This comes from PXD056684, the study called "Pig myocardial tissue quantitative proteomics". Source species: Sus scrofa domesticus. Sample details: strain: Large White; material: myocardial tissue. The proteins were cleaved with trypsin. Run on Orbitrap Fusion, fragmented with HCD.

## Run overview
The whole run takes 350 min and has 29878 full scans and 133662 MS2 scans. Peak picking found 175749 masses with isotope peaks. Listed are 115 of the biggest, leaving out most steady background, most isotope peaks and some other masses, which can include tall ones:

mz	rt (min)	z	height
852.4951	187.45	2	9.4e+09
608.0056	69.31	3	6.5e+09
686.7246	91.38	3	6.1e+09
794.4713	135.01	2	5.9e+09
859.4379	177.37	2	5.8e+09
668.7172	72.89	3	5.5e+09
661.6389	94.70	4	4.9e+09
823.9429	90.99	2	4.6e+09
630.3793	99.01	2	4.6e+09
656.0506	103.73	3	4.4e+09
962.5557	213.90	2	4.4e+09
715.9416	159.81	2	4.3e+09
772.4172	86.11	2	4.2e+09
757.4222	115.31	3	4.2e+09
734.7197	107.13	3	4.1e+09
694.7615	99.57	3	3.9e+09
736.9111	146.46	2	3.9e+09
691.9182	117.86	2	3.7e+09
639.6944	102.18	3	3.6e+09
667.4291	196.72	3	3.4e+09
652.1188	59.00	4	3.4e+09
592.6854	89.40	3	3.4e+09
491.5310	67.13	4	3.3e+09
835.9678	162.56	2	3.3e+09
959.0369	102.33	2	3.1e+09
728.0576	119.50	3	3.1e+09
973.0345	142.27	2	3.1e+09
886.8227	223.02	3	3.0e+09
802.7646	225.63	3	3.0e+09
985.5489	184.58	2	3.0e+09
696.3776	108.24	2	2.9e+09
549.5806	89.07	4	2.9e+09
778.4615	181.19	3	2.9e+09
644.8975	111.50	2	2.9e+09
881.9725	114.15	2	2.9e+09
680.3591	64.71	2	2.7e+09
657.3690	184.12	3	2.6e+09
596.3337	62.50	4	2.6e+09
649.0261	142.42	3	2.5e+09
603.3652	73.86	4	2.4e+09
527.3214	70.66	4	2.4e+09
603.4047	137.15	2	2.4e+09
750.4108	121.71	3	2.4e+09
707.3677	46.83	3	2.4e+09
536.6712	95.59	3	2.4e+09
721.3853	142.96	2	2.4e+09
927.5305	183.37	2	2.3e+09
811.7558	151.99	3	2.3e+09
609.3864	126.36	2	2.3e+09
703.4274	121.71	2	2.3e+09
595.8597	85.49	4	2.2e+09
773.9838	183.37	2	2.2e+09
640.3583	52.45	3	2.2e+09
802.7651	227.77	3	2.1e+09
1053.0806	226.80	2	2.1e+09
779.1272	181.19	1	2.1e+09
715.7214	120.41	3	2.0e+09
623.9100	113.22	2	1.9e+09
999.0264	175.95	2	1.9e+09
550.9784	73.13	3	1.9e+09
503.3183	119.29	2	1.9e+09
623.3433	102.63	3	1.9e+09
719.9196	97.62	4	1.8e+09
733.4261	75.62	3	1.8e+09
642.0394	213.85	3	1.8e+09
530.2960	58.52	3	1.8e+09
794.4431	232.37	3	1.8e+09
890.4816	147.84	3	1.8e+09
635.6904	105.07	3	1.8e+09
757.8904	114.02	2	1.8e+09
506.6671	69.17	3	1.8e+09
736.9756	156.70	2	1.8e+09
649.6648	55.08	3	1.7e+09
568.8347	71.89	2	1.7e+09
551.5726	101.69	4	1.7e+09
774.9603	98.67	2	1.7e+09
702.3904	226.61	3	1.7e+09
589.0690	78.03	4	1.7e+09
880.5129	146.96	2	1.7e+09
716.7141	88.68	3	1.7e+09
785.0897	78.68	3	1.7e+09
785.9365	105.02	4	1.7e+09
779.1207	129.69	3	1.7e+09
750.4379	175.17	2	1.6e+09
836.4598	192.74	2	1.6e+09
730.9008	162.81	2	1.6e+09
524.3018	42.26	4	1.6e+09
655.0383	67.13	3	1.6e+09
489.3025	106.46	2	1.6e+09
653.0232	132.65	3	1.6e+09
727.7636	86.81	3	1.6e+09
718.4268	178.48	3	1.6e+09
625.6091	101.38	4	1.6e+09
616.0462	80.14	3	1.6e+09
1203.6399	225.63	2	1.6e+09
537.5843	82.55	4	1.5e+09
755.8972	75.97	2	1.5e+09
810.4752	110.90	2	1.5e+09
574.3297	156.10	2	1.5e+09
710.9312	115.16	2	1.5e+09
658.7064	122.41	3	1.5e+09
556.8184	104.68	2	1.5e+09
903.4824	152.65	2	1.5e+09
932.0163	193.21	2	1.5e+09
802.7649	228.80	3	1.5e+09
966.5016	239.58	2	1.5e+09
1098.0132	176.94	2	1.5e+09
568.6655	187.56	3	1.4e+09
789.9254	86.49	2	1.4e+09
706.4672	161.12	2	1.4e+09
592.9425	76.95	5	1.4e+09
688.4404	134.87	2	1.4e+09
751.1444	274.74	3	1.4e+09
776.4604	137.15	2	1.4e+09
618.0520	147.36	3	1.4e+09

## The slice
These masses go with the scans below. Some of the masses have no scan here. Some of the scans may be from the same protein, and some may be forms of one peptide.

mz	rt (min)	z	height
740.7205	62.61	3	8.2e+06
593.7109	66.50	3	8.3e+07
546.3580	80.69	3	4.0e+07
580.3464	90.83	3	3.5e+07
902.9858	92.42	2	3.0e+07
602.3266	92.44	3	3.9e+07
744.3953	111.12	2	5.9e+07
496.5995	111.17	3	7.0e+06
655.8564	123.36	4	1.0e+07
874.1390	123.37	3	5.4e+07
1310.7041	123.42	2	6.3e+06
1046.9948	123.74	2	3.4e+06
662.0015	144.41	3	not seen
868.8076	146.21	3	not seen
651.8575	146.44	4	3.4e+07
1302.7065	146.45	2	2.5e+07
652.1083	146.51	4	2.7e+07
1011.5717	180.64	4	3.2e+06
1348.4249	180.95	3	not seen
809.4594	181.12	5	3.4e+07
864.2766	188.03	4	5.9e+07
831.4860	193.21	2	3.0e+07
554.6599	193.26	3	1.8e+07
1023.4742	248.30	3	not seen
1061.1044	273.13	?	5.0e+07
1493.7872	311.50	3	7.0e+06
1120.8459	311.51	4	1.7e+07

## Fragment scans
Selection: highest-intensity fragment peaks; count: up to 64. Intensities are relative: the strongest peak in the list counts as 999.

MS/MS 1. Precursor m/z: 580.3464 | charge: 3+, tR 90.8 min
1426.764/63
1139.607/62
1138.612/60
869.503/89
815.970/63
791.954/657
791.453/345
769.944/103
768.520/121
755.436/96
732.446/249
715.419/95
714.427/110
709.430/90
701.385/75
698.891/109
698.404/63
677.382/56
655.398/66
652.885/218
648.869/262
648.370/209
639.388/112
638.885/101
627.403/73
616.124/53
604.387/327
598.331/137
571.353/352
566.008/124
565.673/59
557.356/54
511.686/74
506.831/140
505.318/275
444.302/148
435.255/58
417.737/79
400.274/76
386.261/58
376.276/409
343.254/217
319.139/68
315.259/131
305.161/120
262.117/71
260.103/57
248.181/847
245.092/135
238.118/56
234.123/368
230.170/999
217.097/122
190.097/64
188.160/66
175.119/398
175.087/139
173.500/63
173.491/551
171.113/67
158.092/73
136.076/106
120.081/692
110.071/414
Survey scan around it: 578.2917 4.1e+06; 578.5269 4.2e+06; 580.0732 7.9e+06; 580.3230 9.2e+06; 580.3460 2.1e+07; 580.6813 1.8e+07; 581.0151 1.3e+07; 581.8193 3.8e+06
First choice: (+229.16)-LTPNK(+229.16)EYIFR - secure
Identified fragments: 120.081 = immonium F, 136.076 = immonium Y, 158.092 = y1-NH3, 175.119 = y1, 230.170 = tag ion, 305.161 = y2-NH3, 315.259 = a1, 343.254 = b1, 444.302 = b2, 506.831 = b5²⁺, 571.353 = b6²⁺, 598.331 = y4, 627.403 = a4, 648.370 = y8²⁺, 648.869 = y8²⁺+i, 652.885 = b7²⁺, 655.398 = b4, 698.404 = int(PNK(+229.16)E), 698.891 = y9²⁺, 709.430 = b8²⁺

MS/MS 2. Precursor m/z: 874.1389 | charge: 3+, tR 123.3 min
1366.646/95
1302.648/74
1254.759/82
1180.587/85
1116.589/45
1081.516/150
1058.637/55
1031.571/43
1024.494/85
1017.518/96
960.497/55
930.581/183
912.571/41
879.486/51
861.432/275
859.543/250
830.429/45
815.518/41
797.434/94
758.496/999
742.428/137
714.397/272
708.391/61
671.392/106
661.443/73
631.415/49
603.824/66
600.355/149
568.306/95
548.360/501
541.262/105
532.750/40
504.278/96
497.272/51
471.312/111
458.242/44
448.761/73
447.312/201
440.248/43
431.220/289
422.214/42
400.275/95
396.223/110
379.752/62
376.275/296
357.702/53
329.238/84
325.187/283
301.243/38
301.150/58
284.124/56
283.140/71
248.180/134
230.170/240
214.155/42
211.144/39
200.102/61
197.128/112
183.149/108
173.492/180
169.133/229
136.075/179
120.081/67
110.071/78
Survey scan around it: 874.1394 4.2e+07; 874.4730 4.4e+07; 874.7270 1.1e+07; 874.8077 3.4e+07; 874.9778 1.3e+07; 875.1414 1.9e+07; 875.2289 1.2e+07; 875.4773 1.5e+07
First choice: (+229.16)-VAAENM(+15.99)YGVGEPVQATPITAK(+229.16) - secure
Identified fragments: 136.075 = immonium Y, 169.133 = int(PV-CO), 183.149 = int(PI-CO), 197.128 = int(PV), 200.102 = int(QA), 211.144 = int(PI), 230.170 = tag ion, 283.140 = int(QAT-H2O), 284.124 = int(GEP), 301.150 = int(QAT), 301.243 = a1, 325.187 = int(PVQ), 329.238 = b1, 376.275 = y1, 379.752 = y5²⁺, 396.223 = int(PVQA), 400.275 = b2, 447.312 = y2, 471.312 = b3, 497.272 = int(PVQAT), 548.360 = y3, 600.355 = b4, 661.443 = y4, 714.397 = b5, 758.496 = y5, 797.434 = b6-CH4SO, 859.543 = y6, 861.432 = b6, 912.571 = y7-H2O, 930.581 = y7, 960.497 = b7-CH4SO, 1017.518 = b8-CH4SO, 1024.494 = b7, 1058.637 = y8, 1081.516 = b8, 1116.589 = b9-CH4SO, 1180.587 = b9, 1254.759 = y10, 1302.648 = b11-CH4SO, 1366.646 = b11

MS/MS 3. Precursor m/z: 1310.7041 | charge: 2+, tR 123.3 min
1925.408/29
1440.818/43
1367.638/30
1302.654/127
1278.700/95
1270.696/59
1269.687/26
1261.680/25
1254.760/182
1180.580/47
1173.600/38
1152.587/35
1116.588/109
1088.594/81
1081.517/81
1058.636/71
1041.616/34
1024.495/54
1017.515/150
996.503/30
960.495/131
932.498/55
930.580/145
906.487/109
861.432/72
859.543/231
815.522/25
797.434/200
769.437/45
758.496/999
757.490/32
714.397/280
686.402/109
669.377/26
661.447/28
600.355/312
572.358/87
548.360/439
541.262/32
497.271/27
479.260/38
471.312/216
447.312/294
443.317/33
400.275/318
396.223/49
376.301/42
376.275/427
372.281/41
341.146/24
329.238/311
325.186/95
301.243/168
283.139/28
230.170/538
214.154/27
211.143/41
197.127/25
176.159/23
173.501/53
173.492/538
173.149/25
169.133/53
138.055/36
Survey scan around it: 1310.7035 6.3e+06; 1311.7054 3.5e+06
Same neutral mass as scan 2, in a different charge state and at about the same time. Recurring here: scan 2's y2, y3, y4, y5, y6, y7, y8 and y10.
First choice: (+229.16)-VAAENM(+15.99)YGVGEPVQATPITAK(+229.16) - secure
Identified fragments: 169.133 = int(PV-CO), 197.127 = int(PV), 211.143 = int(PI), 230.170 = tag ion, 301.243 = a1, 325.186 = int(PVQ), 329.238 = b1, 372.281 = a2, 376.275 = y1, 396.223 = int(PVQA), 400.275 = b2, 443.317 = a3, 447.312 = y2, 471.312 = b3, 497.271 = int(PVQAT), 548.360 = y3, 572.358 = a4, 600.355 = b4, 661.447 = y4, 686.402 = a5, 714.397 = b5, 758.496 = y5, 797.434 = b6-CH4SO, 859.543 = y6, 861.432 = b6, 930.580 = y7, 960.495 = b7-CH4SO, 996.503 = a7, 1017.515 = b8-CH4SO, 1024.495 = b7, 1041.616 = y8-NH3, 1058.636 = y8, 1081.517 = b8, 1116.588 = b9-CH4SO, 1152.587 = a9, 1173.600 = b10-CH4SO, 1180.580 = b9, 1254.760 = y10, 1278.700 = prec-CH4SO²⁺, 1302.654 = b11-CH4SO, 1440.818 = y12

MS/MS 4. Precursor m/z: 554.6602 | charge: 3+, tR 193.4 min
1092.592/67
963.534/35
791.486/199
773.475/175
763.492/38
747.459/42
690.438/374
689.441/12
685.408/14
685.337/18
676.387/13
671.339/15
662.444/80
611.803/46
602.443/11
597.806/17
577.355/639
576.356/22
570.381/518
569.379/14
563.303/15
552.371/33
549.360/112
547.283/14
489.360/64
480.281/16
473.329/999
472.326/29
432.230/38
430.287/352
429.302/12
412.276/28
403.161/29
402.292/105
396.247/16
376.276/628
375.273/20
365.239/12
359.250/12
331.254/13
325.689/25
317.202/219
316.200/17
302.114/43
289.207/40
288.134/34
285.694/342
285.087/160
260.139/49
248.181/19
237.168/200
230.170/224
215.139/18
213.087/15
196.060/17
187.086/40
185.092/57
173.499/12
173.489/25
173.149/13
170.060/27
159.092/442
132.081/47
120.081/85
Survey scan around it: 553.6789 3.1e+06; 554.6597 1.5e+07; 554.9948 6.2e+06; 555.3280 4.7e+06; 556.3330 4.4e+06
First choice: (+229.16)-SIFLTWDPPK(+229.16) - secure
Identified fragments: 120.081 = immonium F, 159.092 = immonium W, 185.092 = int(DP-CO), 213.087 = int(DP), 215.139 = int(LT), 230.170 = tag ion, 237.168 = y2²⁺, 260.139 = int(TW-CO), 285.694 = y3²⁺, 288.134 = int(TW), 289.207 = a1, 302.114 = int(WD), 317.202 = b1, 359.250 = y1-NH3, 376.276 = y1, 402.292 = a2, 403.161 = int(TWD), 412.276 = b2-H2O, 430.287 = b2, 473.329 = y2, 549.360 = a3, 552.371 = y3-H2O, 570.381 = y3, 577.355 = b3, 662.444 = a4, 685.408 = y4, 690.438 = b4, 763.492 = a5, 773.475 = b5-H2O, 791.486 = b5, 1092.592 = b7

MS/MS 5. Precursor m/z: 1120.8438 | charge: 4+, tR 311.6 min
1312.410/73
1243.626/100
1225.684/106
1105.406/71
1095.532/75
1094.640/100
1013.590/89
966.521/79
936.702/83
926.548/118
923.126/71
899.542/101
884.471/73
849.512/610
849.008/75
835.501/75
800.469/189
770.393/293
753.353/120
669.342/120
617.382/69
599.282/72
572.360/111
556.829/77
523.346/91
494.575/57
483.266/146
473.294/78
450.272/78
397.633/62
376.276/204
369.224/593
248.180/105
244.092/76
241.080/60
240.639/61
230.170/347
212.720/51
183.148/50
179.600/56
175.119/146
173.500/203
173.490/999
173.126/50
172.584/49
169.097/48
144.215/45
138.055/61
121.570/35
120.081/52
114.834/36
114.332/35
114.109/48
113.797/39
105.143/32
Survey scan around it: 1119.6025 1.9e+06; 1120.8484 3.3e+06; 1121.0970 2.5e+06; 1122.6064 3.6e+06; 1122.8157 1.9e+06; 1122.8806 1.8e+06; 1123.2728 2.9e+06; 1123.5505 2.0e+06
First choice: (+229.16)-ATAVVEVNVLDK(+229.16)PGPPAAFDITEVTNESC(+57.02)LLTWNPPR picked at isotope +1 - favoured / (+229.16)-ATAVVEVNVLDK(+229.16)PGPPAAFDITEVTN(+0.98)ESC(+57.02)LLTWNPPR - outside chance
The 1 Da shift has two readings: isotope or deamidation.
Identified fragments under the best match: 120.081 = immonium F, 169.097 = int(PA), 175.119 = y1, 230.170 = tag ion, 244.092 = int(NE), 369.224 = y3, 473.294 = b3, 483.266 = y4, 572.360 = b4, 599.282 = int(PPAAFD), 669.342 = y5, 770.393 = y6, 800.469 = b6, 849.512 = b12²⁺, 899.542 = b7, 926.548 = b14²⁺, 1013.590 = b8, 1094.640 = b18²⁺, 1225.684 = b20²⁺, 1243.626 = y10

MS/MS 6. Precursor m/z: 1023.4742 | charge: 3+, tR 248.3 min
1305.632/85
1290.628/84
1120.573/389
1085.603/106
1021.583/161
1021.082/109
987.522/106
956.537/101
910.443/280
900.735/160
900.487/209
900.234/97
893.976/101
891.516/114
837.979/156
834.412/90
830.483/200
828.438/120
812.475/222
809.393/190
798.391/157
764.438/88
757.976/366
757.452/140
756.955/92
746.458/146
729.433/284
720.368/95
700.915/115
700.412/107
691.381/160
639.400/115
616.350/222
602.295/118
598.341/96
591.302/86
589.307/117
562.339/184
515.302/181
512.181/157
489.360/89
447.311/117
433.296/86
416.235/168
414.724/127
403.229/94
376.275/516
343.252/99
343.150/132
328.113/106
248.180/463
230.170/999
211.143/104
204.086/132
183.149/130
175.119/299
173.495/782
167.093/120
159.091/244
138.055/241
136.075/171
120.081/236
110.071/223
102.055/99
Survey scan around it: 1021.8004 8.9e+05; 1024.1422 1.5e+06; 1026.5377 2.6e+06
First choice: (+229.16)-DAVTLTWC(+57.02)EPDDDGGSPITGYWVER - secure
Identified fragments: 102.055 = immonium E, 136.075 = immonium Y, 159.091 = immonium W, 175.119 = y1, 230.170 = tag ion, 328.113 = int(PDD), 403.229 = y3, 416.235 = b2, 515.302 = b3, 589.307 = y4, 598.341 = b4-H2O, 616.350 = b4, 729.433 = b5, 809.393 = y6, 812.475 = b6-H2O, 830.483 = b6, 910.443 = y7, 1120.573 = y9, 1305.632 = b9

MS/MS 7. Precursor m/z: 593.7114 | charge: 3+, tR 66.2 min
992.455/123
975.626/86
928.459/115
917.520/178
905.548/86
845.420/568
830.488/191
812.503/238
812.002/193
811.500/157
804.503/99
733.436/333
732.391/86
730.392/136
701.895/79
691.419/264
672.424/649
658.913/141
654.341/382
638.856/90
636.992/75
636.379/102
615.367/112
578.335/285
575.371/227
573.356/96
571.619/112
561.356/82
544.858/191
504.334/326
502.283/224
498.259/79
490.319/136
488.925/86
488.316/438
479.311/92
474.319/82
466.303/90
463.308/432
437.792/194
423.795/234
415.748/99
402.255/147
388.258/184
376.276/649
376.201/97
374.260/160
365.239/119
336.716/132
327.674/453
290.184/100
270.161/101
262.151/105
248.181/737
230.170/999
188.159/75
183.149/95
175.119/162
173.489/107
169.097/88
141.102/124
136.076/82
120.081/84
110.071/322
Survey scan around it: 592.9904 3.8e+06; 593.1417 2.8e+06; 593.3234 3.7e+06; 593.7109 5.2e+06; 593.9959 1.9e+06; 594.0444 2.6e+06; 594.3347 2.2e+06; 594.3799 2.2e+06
First choice: (+229.16)-K(+229.16)STVTIIDSK(+229.16) - secure
Identified fragments: 230.170 = tag ion, 376.276 = y1, 388.258 = b3²⁺, 437.792 = b4²⁺, 463.308 = y2, 479.311 = b5-H2O²⁺, 488.316 = b5²⁺, 544.858 = b6²⁺, 578.335 = y3, 658.913 = b8²⁺, 691.419 = y4, 804.503 = y5, 905.548 = y6, 975.626 = b5

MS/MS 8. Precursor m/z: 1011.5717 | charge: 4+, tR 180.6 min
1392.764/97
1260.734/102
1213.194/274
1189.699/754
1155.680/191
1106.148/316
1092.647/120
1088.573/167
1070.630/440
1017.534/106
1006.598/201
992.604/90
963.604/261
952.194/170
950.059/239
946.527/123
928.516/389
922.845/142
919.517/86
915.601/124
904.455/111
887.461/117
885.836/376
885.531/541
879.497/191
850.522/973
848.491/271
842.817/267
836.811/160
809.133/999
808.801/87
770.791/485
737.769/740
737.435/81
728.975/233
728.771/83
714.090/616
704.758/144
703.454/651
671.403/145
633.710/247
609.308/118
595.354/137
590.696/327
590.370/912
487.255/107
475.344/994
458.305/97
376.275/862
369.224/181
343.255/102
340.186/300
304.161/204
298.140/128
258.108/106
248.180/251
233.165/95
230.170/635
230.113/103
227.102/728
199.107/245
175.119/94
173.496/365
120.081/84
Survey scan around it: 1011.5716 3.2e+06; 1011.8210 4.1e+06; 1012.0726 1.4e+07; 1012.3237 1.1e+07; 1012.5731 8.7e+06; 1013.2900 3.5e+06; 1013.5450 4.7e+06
First choice: (+229.16)-LGASK(+229.16)PSK(+229.16)PTDEIQAVDTQEAPEIFLDVK(+229.16) - secure
Identified fragments: 120.081 = immonium F, 199.107 = int(PT), 227.102 = int(PE), 230.113 = int(TQ), 230.170 = tag ion, 258.108 = int(QE), 298.140 = int(EAP), 340.186 = int(PEI), 343.255 = b1, 376.275 = y1, 458.305 = b5²⁺, 475.344 = y2, 487.255 = int(PEIF), 590.370 = y3, 590.696 = b11³⁺, 595.354 = y8²⁺, 633.710 = b12³⁺, 671.403 = b13³⁺, 703.454 = y4, 714.090 = b14³⁺, 728.975 = b8²⁺, 737.769 = b15³⁺, 770.791 = b16³⁺, 809.133 = b17³⁺, 842.817 = b18³⁺, 850.522 = y5, 885.531 = b11²⁺, 915.601 = b5, 928.516 = b20³⁺, 950.059 = b12²⁺, 952.194 = b21³⁺, 963.604 = y6, 1006.598 = b13²⁺, 1070.630 = b14²⁺, 1092.647 = y7, 1106.148 = b15²⁺, 1155.680 = b16²⁺, 1189.699 = y8, 1213.194 = b17²⁺, 1260.734 = y9

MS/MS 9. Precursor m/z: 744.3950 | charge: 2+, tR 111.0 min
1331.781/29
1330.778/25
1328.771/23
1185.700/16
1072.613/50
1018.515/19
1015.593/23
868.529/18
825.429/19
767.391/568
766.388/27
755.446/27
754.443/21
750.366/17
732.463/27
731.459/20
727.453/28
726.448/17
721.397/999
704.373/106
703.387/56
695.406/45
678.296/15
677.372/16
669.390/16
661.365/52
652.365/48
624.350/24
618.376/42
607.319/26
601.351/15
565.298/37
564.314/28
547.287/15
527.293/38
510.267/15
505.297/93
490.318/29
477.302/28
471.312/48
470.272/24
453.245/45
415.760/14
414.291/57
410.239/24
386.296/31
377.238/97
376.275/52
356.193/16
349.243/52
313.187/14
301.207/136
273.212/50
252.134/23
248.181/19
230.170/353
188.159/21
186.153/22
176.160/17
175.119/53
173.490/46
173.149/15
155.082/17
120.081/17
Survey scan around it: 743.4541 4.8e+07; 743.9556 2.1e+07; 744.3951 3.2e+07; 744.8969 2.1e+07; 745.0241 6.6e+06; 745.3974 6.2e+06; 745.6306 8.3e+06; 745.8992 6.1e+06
First choice: (+229.16)-FQFDPPGPPTR - secure
Identified fragments: 120.081 = immonium F, 155.082 = int(PG), 175.119 = y1, 230.170 = tag ion, 252.134 = int(PPG), 349.243 = a1, 356.193 = y3-NH3, 377.238 = b1, 453.245 = y4-NH3, 470.272 = y4, 477.302 = a2, 505.297 = b2, 510.267 = y5-NH3, 527.293 = y5, 547.287 = int(PPGPPT), 607.319 = y6-NH3, 624.350 = y6, 652.365 = b3, 703.387 = y7-H2O, 704.373 = y7-NH3, 721.397 = y7, 750.366 = b4-NH3, 767.391 = b4, 1018.515 = b7

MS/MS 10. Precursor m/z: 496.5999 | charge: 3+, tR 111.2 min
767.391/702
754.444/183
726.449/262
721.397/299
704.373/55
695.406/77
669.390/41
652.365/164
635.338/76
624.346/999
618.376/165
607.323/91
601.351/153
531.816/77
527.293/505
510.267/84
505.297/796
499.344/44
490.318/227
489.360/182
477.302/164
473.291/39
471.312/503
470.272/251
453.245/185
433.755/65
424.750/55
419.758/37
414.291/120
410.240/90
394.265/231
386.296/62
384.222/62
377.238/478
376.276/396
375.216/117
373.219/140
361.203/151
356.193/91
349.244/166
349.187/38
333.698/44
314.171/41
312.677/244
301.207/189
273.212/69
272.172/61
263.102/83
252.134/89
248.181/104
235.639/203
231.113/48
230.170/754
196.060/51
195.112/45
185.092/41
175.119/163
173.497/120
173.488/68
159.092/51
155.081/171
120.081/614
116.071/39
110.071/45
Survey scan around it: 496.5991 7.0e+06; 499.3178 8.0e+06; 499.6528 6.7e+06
Same neutral mass as scan 9, in a different charge state and at about the same time. Recurring here: that scan's b2, b3, b4, y1, y4, y5, y6 and y7.
First choice: (+229.16)-FQFDPPGPPTR - secure
Identified fragments: 120.081 = immonium F, 155.081 = int(PG), 175.119 = y1, 195.112 = int(PP), 230.170 = tag ion, 235.639 = y4²⁺, 252.134 = int(PPG), 263.102 = int(FD), 312.677 = y6²⁺, 349.187 = int(PPGP), 349.244 = a1, 356.193 = y3-NH3, 361.203 = y7²⁺, 373.219 = y3, 377.238 = b1, 453.245 = y4-NH3, 470.272 = y4, 477.302 = a2, 505.297 = b2, 510.267 = y5-NH3, 527.293 = y5, 607.323 = y6-NH3, 624.346 = y6, 635.338 = b3-NH3, 652.365 = b3, 704.373 = y7-NH3, 721.397 = y7, 767.391 = b4

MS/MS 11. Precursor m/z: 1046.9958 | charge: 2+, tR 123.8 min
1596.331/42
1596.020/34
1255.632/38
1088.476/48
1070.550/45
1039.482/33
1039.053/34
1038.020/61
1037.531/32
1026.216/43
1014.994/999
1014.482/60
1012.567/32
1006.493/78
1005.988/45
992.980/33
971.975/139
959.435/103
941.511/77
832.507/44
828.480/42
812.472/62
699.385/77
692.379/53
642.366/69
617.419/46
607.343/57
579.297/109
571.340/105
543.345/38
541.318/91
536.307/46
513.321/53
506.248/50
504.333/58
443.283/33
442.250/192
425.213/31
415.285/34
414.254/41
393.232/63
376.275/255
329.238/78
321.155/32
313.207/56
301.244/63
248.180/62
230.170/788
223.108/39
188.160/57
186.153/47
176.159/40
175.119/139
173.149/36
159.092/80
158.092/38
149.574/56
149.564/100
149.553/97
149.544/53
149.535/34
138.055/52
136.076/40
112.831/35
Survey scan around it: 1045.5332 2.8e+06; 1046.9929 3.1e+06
First choice: (+229.16)-M(+15.99)EVTGLEEGQWYSYR - probable
Identified fragments: 136.076 = immonium Y, 158.092 = y1-NH3, 159.092 = immonium W, 175.119 = y1, 230.170 = tag ion, 321.155 = y2-NH3, 425.213 = y3, 442.250 = b2-CH4SO, 506.248 = b2, 541.318 = b3-CH4SO, 642.366 = b4-CH4SO, 699.385 = b5-CH4SO, 812.472 = b6-CH4SO, 941.511 = b7-CH4SO, 959.435 = y7, 1014.994 = prec-CH4SO²⁺, 1070.550 = b8-CH4SO, 1088.476 = y8, 1255.632 = b10-CH4SO
Likely co-fragmented peptide: (+229.16)-YGEIC(+57.02)GFSDTNLQK(+229.16), 2+, precursor 1045.53. Ions: 376.275 = y1, 504.333 = y2, 579.297 = b3, 617.419 = y3, 692.379 = b4, 832.507 = y5

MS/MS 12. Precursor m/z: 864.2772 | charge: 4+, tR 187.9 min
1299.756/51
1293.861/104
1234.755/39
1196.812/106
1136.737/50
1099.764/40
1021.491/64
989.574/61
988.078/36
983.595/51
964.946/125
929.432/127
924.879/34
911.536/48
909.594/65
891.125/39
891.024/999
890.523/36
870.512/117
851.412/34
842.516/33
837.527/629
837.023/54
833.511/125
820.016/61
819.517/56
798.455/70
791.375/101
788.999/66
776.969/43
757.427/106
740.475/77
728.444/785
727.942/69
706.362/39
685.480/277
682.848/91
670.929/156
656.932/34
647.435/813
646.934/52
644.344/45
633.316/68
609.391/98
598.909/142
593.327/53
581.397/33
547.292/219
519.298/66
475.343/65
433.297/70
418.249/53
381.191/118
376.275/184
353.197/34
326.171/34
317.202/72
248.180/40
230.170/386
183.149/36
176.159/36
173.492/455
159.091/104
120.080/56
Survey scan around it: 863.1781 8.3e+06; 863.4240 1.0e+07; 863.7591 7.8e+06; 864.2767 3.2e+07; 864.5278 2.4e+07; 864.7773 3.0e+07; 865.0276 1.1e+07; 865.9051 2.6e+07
First choice: (+229.16)-STEPILIK(+229.16)DPIDPPWPPGK(+229.16)PIVK(+229.16) - secure
Identified fragments: 159.091 = immonium W, 230.170 = tag ion, 317.202 = b1, 326.171 = int(DPI), 376.275 = y1, 381.191 = int(PPW), 418.249 = b2, 475.343 = y2, 519.298 = a3, 547.292 = b3, 598.909 = y7²⁺, 609.391 = int(PPGK(+229.16)), 644.344 = b4, 647.435 = y8²⁺, 670.929 = b8²⁺, 685.480 = y4, 728.444 = b9²⁺, 740.475 = y9²⁺, 757.427 = b5, 776.969 = b10²⁺, 788.999 = y10²⁺, 833.511 = b11²⁺, 837.527 = y11²⁺, 842.516 = a6, 870.512 = b6, 891.024 = b12²⁺, 909.594 = int(PILIK(+229.16)D), 983.595 = b7, 988.078 = b14²⁺, 1099.764 = y6, 1196.812 = y7, 1293.861 = y8

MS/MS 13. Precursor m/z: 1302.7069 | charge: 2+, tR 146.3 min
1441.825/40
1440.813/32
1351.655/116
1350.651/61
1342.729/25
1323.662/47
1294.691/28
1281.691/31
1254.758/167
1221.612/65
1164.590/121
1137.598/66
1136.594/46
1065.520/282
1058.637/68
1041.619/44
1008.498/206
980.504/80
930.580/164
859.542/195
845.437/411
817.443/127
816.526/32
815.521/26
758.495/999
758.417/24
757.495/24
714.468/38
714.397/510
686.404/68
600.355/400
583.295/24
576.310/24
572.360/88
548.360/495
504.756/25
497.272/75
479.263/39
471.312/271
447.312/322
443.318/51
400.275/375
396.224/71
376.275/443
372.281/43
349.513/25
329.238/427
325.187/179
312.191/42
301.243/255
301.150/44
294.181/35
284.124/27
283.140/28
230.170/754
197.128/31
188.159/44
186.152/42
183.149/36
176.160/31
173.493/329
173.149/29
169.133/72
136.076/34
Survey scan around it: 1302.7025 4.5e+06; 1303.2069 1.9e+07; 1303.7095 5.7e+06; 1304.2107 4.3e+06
Relative to scan 3, this peptide measures about 15.99 Da lighter. The peaks in common include that scan's y2, y3, y5, y6, y7, y8, y10 and y12. Shifted by that mass: scan 3's b6 to 845.437, b7 to 1008.498, b8 to 1065.520, b9 to 1164.590.
First choice: (+229.16)-VAAENMYGVGEPVQATPITAK(+229.16) - secure
Identified fragments: 136.076 = immonium Y, 169.133 = int(PV-CO), 197.128 = int(PV), 230.170 = tag ion, 283.140 = int(QAT-H2O), 284.124 = int(GEP), 294.181 = int(TPI-H2O), 301.150 = int(QAT), 301.243 = a1, 312.191 = int(TPI), 325.187 = int(PVQ), 329.238 = b1, 372.281 = a2, 376.275 = y1, 396.224 = int(PVQA), 400.275 = b2, 443.318 = a3, 447.312 = y2, 471.312 = b3, 497.272 = int(PVQAT), 548.360 = y3, 572.360 = a4, 600.355 = b4, 686.404 = a5, 714.397 = b5, 758.495 = y5, 817.443 = a6, 845.437 = b6, 859.542 = y6, 930.580 = y7, 980.504 = a7, 1008.498 = b7, 1041.619 = y8-NH3, 1058.637 = y8, 1065.520 = b8, 1136.594 = a9, 1164.590 = b9, 1221.612 = b10, 1254.758 = y10, 1350.651 = b11, 1440.813 = y12, 1441.825 = y12+i

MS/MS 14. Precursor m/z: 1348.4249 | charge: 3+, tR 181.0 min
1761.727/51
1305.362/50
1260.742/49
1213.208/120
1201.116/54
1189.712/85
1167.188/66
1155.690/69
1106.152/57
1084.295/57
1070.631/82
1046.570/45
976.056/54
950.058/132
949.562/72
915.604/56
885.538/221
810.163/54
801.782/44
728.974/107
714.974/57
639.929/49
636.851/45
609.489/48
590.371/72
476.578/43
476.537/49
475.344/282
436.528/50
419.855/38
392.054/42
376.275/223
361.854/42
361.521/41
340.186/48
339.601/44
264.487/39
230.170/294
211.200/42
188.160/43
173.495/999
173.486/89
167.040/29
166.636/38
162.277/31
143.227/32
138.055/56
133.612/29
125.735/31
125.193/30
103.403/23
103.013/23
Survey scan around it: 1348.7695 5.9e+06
The same neutral mass as scan 8, in a different charge state and at about the same time. Shared peaks include scan 8's b15²⁺, b16²⁺, b17²⁺, y1, y2, y3, y8 and y9.
First choice: (+229.16)-LGASK(+229.16)PSK(+229.16)PTDEIQAVDTQEAPEIFLDVK(+229.16) - probable
Identified fragments: 230.170 = tag ion, 340.186 = int(PEI), 376.275 = y1, 475.344 = y2, 590.371 = y3, 728.974 = b8²⁺, 885.538 = b11²⁺, 915.604 = b5, 950.058 = b12²⁺, 1070.631 = b14²⁺, 1106.152 = b15²⁺, 1155.690 = b16²⁺, 1189.712 = y8, 1213.208 = b17²⁺, 1260.742 = y9

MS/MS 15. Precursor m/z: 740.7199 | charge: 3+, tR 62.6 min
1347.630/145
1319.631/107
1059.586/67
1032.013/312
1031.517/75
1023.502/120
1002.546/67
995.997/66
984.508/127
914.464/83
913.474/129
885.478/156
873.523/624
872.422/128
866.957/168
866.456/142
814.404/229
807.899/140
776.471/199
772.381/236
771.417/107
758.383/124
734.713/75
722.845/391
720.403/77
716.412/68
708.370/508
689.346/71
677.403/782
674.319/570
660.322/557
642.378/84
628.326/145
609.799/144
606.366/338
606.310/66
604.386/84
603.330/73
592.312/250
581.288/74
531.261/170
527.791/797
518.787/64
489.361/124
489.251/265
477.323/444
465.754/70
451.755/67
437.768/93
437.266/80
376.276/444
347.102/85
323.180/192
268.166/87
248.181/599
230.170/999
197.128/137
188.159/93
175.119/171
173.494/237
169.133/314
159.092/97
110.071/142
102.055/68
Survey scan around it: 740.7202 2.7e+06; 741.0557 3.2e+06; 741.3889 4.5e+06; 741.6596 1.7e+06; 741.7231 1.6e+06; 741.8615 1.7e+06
First choice: (+229.16)-GSDRWVAC(+57.02)GEPVAETK(+229.16) - secure
Identified fragments: 102.055 = immonium E, 159.092 = immonium W, 169.133 = int(PV-CO), 197.128 = int(PV), 230.170 = tag ion, 268.166 = int(PVA), 323.180 = b4²⁺, 347.102 = int(C(+57.02)GE), 376.276 = y1, 437.266 = y6²⁺, 465.754 = b6²⁺, 477.323 = y2, 489.251 = b3, 581.288 = b8²⁺, 606.366 = y3, 609.799 = b9²⁺, 628.326 = b4-NH3, 674.319 = b10²⁺, 677.403 = y4, 722.845 = b11²⁺, 734.713 = prec-H2O³⁺, 772.381 = b12²⁺, 776.471 = y5, 807.899 = b13²⁺, 814.404 = b5-NH3, 866.456 = y13²⁺, 866.957 = y13²⁺+i, 872.422 = b14²⁺, 873.523 = y6, 913.474 = b6-NH3, 984.508 = b7-NH3, 1059.586 = y8, 1319.631 = a10, 1347.630 = b10

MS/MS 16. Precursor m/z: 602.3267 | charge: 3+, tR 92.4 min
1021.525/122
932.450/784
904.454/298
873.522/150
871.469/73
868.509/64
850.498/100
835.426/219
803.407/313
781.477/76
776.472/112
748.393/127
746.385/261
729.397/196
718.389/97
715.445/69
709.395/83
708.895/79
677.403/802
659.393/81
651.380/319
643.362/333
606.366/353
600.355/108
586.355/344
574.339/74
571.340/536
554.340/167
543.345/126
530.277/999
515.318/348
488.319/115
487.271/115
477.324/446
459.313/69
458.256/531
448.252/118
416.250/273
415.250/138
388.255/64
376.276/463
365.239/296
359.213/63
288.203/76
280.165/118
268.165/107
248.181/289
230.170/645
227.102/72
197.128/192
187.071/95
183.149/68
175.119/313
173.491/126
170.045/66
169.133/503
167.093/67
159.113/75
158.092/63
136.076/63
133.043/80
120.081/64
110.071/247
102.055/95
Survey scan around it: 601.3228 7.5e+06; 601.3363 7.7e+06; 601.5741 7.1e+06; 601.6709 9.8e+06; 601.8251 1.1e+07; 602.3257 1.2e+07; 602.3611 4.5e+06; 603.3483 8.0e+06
Against scan 15, the neutral mass is about 415.18 Da lighter. The peaks in common include that scan's y1, y2, y3, y4, y5 and y6. Moved by the same mass: that scan's b10 to 932.450 (b6 here).
First choice: (+229.16)-WVAC(+57.02)GEPVAETK(+229.16) - secure
Identified fragments: 102.055 = immonium E, 133.043 = immonium C(cam), 230.170 = tag ion, 268.165 = int(PVA), 376.276 = y1, 388.255 = a1, 416.250 = b1, 459.313 = y2-H2O, 477.324 = y2, 515.318 = b2, 586.355 = b3, 606.366 = y3, 659.393 = y4-H2O, 677.403 = y4, 718.389 = a4, 746.385 = b4, 776.472 = y5, 803.407 = b5, 873.522 = y6, 904.454 = a6, 932.450 = b6
Likely co-fragmented peptide: (+229.16)-NNLPISVSSNVSVSR, 3+, precursor 601.34. Ions: 175.119 = y1, 448.252 = y4, 458.256 = b2, 571.340 = b3, 748.393 = y7, 781.477 = b5, 835.426 = y8, 868.509 = b6, 1021.525 = y10

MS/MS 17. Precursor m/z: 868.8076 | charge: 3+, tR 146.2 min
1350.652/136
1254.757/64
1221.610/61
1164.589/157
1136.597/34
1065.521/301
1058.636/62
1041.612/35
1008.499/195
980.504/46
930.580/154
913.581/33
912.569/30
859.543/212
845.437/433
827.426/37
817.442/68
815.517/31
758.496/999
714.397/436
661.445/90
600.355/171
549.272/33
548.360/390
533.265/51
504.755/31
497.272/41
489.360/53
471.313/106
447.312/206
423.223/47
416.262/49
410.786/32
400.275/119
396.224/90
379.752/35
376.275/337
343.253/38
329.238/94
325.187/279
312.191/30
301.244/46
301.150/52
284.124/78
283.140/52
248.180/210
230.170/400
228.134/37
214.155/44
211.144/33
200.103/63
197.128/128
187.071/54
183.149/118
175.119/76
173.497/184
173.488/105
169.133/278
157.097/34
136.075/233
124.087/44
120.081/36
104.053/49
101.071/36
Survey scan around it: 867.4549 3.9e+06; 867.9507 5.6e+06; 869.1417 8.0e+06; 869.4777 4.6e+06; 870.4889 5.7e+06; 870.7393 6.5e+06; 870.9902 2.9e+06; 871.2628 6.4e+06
Same neutral mass as scan 13, at another charge and at about the same time. Shared peaks include scan 13's y1, y2, y3, y5, y6, y7, y8 and y10.
First choice: (+229.16)-VAAENMYGVGEPVQATPITAK(+229.16) - secure
Identified fragments: 101.071 = immonium Q, 104.053 = immonium M, 136.075 = immonium Y, 157.097 = int(GV), 169.133 = int(PV-CO), 183.149 = int(PI-CO), 187.071 = int(GE), 197.128 = int(PV), 200.103 = int(QA), 211.144 = int(PI), 228.134 = int(VQ), 230.170 = tag ion, 283.140 = int(QAT-H2O), 284.124 = int(GEP), 301.150 = int(QAT), 301.244 = a1, 312.191 = int(TPI), 325.187 = int(PVQ), 329.238 = b1, 376.275 = y1, 379.752 = y5²⁺, 396.224 = int(PVQA), 400.275 = b2, 447.312 = y2, 471.313 = b3, 497.272 = int(PVQAT), 548.360 = y3, 600.355 = b4, 661.445 = y4, 714.397 = b5, 758.496 = y5, 817.442 = a6, 827.426 = b6-H2O, 845.437 = b6, 859.543 = y6, 912.569 = y7-H2O, 930.580 = y7, 980.504 = a7, 1008.499 = b7, 1041.612 = y8-NH3, 1058.636 = y8, 1065.521 = b8, 1136.597 = a9, 1164.589 = b9, 1221.610 = b10, 1254.757 = y10, 1350.652 = b11

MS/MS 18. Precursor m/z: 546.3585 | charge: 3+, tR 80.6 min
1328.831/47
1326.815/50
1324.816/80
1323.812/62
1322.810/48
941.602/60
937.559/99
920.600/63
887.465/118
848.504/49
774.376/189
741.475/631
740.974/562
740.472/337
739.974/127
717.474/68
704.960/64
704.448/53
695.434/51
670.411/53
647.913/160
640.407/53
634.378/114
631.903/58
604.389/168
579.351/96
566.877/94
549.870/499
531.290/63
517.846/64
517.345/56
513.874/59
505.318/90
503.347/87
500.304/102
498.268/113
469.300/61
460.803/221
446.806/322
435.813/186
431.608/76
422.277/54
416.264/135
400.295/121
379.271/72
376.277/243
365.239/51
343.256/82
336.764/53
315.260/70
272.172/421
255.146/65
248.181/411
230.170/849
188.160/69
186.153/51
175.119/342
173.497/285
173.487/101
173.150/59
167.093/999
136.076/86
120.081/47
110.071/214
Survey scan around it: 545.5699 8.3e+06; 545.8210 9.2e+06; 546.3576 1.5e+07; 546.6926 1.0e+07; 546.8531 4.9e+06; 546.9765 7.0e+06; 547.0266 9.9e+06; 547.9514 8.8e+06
First choice: (+229.16)-IK(+229.16)GYIVEK(+229.16) - probable
Identified fragments: 136.076 = immonium Y, 230.170 = tag ion, 315.260 = a1, 343.256 = b1, 376.277 = y1, 379.271 = b3²⁺, 460.803 = b4²⁺, 505.318 = y2, 517.345 = b5²⁺, 517.846 = b5²⁺+i, 566.877 = b6²⁺, 604.389 = y3, 647.913 = y7²⁺, 717.474 = y4, 920.600 = b4, 937.559 = y6

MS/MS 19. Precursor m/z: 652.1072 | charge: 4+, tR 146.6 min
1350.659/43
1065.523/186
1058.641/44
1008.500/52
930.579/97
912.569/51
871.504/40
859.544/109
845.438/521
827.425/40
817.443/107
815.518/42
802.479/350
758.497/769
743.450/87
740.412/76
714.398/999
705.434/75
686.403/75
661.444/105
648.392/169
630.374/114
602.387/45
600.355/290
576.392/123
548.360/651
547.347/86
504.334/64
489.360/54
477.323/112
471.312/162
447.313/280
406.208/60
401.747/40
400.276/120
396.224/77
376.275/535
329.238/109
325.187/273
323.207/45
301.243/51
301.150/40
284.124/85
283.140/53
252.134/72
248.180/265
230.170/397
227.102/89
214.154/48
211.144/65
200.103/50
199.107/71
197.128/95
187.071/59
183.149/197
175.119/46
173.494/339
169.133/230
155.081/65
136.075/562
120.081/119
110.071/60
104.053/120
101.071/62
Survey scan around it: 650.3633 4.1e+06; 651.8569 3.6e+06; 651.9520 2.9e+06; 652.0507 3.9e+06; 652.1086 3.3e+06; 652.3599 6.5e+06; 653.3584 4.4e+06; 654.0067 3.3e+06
First choice: (+229.16)-VAAENMYGVGEPVQATPITAK(+229.16) picked at isotope +1 - secure
Identified fragments: 101.071 = immonium Q, 104.053 = immonium M, 136.075 = immonium Y, 169.133 = int(PV-CO), 183.149 = int(PI-CO), 187.071 = int(GE), 197.128 = int(PV), 199.107 = int(TP), 200.103 = int(QA), 211.144 = int(PI), 227.102 = int(EP), 230.170 = tag ion, 283.140 = int(QAT-H2O), 284.124 = int(GEP), 301.150 = int(QAT), 301.243 = a1, 325.187 = int(PVQ), 329.238 = b1, 376.275 = y1, 396.224 = int(PVQA), 400.276 = b2, 447.313 = y2, 471.312 = b3, 548.360 = y3, 600.355 = b4, 661.444 = y4, 686.403 = a5, 714.398 = b5, 758.497 = y5, 817.443 = a6, 827.425 = b6-H2O, 845.438 = b6, 859.544 = y6, 912.569 = y7-H2O, 930.579 = y7, 1008.500 = b7, 1058.641 = y8, 1065.523 = b8, 1350.659 = b11

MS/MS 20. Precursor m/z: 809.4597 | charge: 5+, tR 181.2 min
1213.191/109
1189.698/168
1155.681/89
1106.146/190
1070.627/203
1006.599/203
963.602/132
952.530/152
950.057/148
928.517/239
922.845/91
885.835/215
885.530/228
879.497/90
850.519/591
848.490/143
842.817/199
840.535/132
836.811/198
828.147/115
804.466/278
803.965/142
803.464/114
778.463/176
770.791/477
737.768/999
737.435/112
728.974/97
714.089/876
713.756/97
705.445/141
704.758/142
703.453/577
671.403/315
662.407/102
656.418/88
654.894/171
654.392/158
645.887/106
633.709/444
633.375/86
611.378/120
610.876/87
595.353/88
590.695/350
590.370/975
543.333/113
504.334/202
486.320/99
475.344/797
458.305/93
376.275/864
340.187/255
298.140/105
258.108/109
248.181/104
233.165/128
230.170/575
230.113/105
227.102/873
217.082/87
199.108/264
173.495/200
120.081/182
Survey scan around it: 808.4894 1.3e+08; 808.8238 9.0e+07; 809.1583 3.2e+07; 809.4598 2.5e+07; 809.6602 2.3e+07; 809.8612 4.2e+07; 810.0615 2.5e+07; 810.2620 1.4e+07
Same neutral mass as scan 8, at another charge. Shared peaks include scan 8's y1, y2, y3, y4, y5, y6, y8 and y8²⁺.
First choice: (+229.16)-LGASK(+229.16)PSK(+229.16)PTDEIQAVDTQEAPEIFLDVK(+229.16) - secure
Identified fragments: 120.081 = immonium F, 199.108 = int(PT), 217.082 = int(TD), 227.102 = int(PE), 230.113 = int(TQ), 230.170 = tag ion, 258.108 = int(QE), 298.140 = int(EAP), 340.187 = int(PEI), 376.275 = y1, 458.305 = b5²⁺, 475.344 = y2, 486.320 = b8³⁺, 590.370 = y3, 590.695 = b11³⁺, 595.353 = y8²⁺, 633.709 = b12³⁺, 671.403 = b13³⁺, 703.453 = y4, 714.089 = b14³⁺, 728.974 = b8²⁺, 737.768 = b15³⁺, 770.791 = b16³⁺, 842.817 = b18³⁺, 850.519 = y5, 885.530 = b11²⁺, 928.517 = b20³⁺, 950.057 = b12²⁺, 963.602 = y6, 1006.599 = b13²⁺, 1070.627 = b14²⁺, 1106.146 = b15²⁺, 1155.681 = b16²⁺, 1189.698 = y8, 1213.191 = b17²⁺

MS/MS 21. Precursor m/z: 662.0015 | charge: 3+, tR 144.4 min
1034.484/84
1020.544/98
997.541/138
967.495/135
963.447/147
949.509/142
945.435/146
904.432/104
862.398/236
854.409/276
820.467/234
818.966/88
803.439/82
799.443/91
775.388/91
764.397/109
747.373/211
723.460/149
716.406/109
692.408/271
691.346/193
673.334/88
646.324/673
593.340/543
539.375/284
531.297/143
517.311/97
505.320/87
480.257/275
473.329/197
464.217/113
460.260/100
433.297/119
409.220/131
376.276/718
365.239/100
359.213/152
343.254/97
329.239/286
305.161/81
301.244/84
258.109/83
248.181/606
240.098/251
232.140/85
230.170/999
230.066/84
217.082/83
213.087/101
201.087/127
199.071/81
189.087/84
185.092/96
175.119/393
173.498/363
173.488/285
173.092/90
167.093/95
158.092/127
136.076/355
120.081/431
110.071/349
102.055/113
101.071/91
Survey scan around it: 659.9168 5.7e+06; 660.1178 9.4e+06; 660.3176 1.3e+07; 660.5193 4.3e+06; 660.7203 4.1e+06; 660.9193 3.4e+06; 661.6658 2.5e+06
First choice: (+229.16)-ETADTDTAEQVIASFR picked at isotope +1 - probable
Identified fragments: 101.071 = immonium Q, 102.055 = immonium E, 120.081 = immonium F, 158.092 = y1-NH3, 175.119 = y1, 230.170 = tag ion, 305.161 = y2-NH3, 359.213 = b1, 409.220 = y3, 460.260 = b2, 480.257 = y4, 531.297 = b3, 593.340 = y5, 646.324 = b4, 692.408 = y6, 747.373 = b5, 803.439 = y7-NH3, 820.467 = y7, 862.398 = b6, 945.435 = b7-H2O, 949.509 = y8, 963.447 = b7, 1020.544 = y9, 1034.484 = b8

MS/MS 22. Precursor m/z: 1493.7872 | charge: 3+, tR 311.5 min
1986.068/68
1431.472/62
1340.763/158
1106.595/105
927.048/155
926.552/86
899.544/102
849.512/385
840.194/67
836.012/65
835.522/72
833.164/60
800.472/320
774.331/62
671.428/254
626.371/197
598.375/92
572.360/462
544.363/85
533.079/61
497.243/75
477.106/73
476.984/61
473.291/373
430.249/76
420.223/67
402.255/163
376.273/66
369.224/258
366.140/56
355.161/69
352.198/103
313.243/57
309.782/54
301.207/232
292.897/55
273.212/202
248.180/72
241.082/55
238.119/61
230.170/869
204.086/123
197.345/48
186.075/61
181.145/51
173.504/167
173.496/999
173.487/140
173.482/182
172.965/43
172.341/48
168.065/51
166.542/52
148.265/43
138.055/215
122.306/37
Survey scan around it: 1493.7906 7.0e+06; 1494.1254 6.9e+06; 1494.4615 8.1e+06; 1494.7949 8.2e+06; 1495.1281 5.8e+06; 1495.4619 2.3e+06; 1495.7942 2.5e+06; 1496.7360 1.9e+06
First choice: (+229.16)-ATAVVEVNVLDK(+229.16)PGPPAAFDITEVTNESC(+57.02)LLTWNPPR - probable
Identified fragments: 230.170 = tag ion, 273.212 = a1, 301.207 = b1, 352.198 = y3-NH3, 369.224 = y3, 402.255 = b2, 420.223 = int(PGPPA), 473.291 = b3, 544.363 = a4, 572.360 = b4, 671.428 = b5, 800.472 = b6, 849.512 = b12²⁺, 899.544 = b7, 926.552 = b14²⁺, 927.048 = b14²⁺+i, 1340.763 = b11

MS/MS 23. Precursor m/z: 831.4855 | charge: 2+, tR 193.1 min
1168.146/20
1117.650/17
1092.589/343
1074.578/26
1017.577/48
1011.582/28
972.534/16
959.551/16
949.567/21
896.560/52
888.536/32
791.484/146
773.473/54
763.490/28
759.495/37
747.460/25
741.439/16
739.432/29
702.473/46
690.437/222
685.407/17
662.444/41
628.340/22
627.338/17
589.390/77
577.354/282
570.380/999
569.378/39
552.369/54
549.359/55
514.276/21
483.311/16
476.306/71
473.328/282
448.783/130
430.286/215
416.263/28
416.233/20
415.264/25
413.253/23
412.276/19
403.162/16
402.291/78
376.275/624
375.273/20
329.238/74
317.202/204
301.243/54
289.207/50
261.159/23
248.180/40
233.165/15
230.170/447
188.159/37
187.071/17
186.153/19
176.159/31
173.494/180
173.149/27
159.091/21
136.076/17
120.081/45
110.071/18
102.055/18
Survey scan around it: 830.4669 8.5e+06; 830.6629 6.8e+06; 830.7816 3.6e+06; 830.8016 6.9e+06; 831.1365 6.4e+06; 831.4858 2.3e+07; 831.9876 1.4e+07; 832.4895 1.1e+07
The same neutral mass as scan 4, at another charge and at about the same time. Recurring here: that scan's b3, b4, b5, b7, y1, y2, y3 and y4.
First choice: (+229.16)-SIFLTWDPPK(+229.16) - secure
Identified fragments: 120.081 = immonium F, 159.091 = immonium W, 230.170 = tag ion, 233.165 = int(IF-CO), 261.159 = int(IF), 289.207 = a1, 317.202 = b1, 376.275 = y1, 402.291 = a2, 403.162 = int(TWD), 412.276 = b2-H2O, 430.286 = b2, 473.328 = y2, 549.359 = a3, 552.369 = y3-H2O, 570.380 = y3, 577.354 = b3, 662.444 = a4, 685.407 = y4, 690.437 = b4, 763.490 = a5, 773.473 = b5-H2O, 791.484 = b5, 959.551 = b6-H2O, 972.534 = y6, 1074.578 = b7-H2O, 1092.589 = b7

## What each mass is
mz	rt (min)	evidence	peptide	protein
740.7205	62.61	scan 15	(+229.16)-GSDRWVAC(+57.02)GEPVAETK(+229.16)	Titin (A0A8D1CN76)
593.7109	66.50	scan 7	(+229.16)-K(+229.16)STVTIIDSK(+229.16)	Titin (A0A8D1CN76)
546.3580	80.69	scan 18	(+229.16)-IK(+229.16)GYIVEK(+229.16)	Titin (A0A8D1CN76)
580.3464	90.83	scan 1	(+229.16)-LTPNK(+229.16)EYIFR	Titin (A0A8D1CN76)
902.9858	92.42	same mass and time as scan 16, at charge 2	(+229.16)-WVAC(+57.02)GEPVAETK(+229.16)	Titin (A0A8D1CN76)
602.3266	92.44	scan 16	(+229.16)-WVAC(+57.02)GEPVAETK(+229.16)	Titin (A0A8D1CN76)
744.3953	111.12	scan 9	(+229.16)-FQFDPPGPPTR	Titin (A0A8D1CN76)
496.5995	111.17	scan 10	(+229.16)-FQFDPPGPPTR	Titin (A0A8D1CN76)
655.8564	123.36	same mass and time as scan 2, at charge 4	(+229.16)-VAAENM(+15.99)YGVGEPVQATPITAK(+229.16)	Titin (A0A8D1CN76)
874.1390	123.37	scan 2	(+229.16)-VAAENM(+15.99)YGVGEPVQATPITAK(+229.16)	Titin (A0A8D1CN76)
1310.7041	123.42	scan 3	(+229.16)-VAAENM(+15.99)YGVGEPVQATPITAK(+229.16)	Titin (A0A8D1CN76)
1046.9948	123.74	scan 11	(+229.16)-M(+15.99)EVTGLEEGQWYSYR	Titin (A0A8D1CN76)
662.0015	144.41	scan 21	(+229.16)-ETADTDTAEQVIASFR picked at isotope +1	ACTN2
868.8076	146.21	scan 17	(+229.16)-VAAENMYGVGEPVQATPITAK(+229.16)	Titin (A0A8D1CN76)
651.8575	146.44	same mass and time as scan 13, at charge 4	(+229.16)-VAAENMYGVGEPVQATPITAK(+229.16)	Titin (A0A8D1CN76)
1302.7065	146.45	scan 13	(+229.16)-VAAENMYGVGEPVQATPITAK(+229.16)	Titin (A0A8D1CN76)
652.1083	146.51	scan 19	(+229.16)-VAAENMYGVGEPVQATPITAK(+229.16) picked at isotope +1	Titin (A0A8D1CN76)
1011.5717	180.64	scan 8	(+229.16)-LGASK(+229.16)PSK(+229.16)PTDEIQAVDTQEAPEIFLDVK(+229.16)	Titin (A0A8D1CN76)
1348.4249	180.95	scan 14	(+229.16)-LGASK(+229.16)PSK(+229.16)PTDEIQAVDTQEAPEIFLDVK(+229.16)	Titin (A0A8D1CN76)
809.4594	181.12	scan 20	(+229.16)-LGASK(+229.16)PSK(+229.16)PTDEIQAVDTQEAPEIFLDVK(+229.16)	Titin (A0A8D1CN76)
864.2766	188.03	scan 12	(+229.16)-STEPILIK(+229.16)DPIDPPWPPGK(+229.16)PIVK(+229.16)	Titin (A0A8D1CN76)
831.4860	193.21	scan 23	(+229.16)-SIFLTWDPPK(+229.16)	Titin (A0A8D1CN76)
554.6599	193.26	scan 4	(+229.16)-SIFLTWDPPK(+229.16)	Titin (A0A8D1CN76)
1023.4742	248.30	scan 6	(+229.16)-DAVTLTWC(+57.02)EPDDDGGSPITGYWVER	Titin (A0A8D1CN76)
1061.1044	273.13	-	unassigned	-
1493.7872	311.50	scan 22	(+229.16)-ATAVVEVNVLDK(+229.16)PGPPAAFDITEVTNESC(+57.02)LLTWNPPR	Titin (A0A8D1CN76)
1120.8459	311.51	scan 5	(+229.16)-ATAVVEVNVLDK(+229.16)PGPPAAFDITEVTNESC(+57.02)LLTWNPPR picked at isotope +1 (uncertain)	Titin (A0A8D1CN76)

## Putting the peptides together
- Scans 1, 2, 3, 4, 5, 6, 7, 8, 9, 10, 11, 12, 13, 14, 15, 16, 17, 18, 19, 20, 22 and 23: 13 peptides of Titin (A0A8D1CN76). These scans cover residues 7200-7209, 7216-7223, 7227-7257, 7264-7292, 7342-7351, 7369-7405, 7444-7485, 7494-7518 and 7568-7590 of its 27023 residues.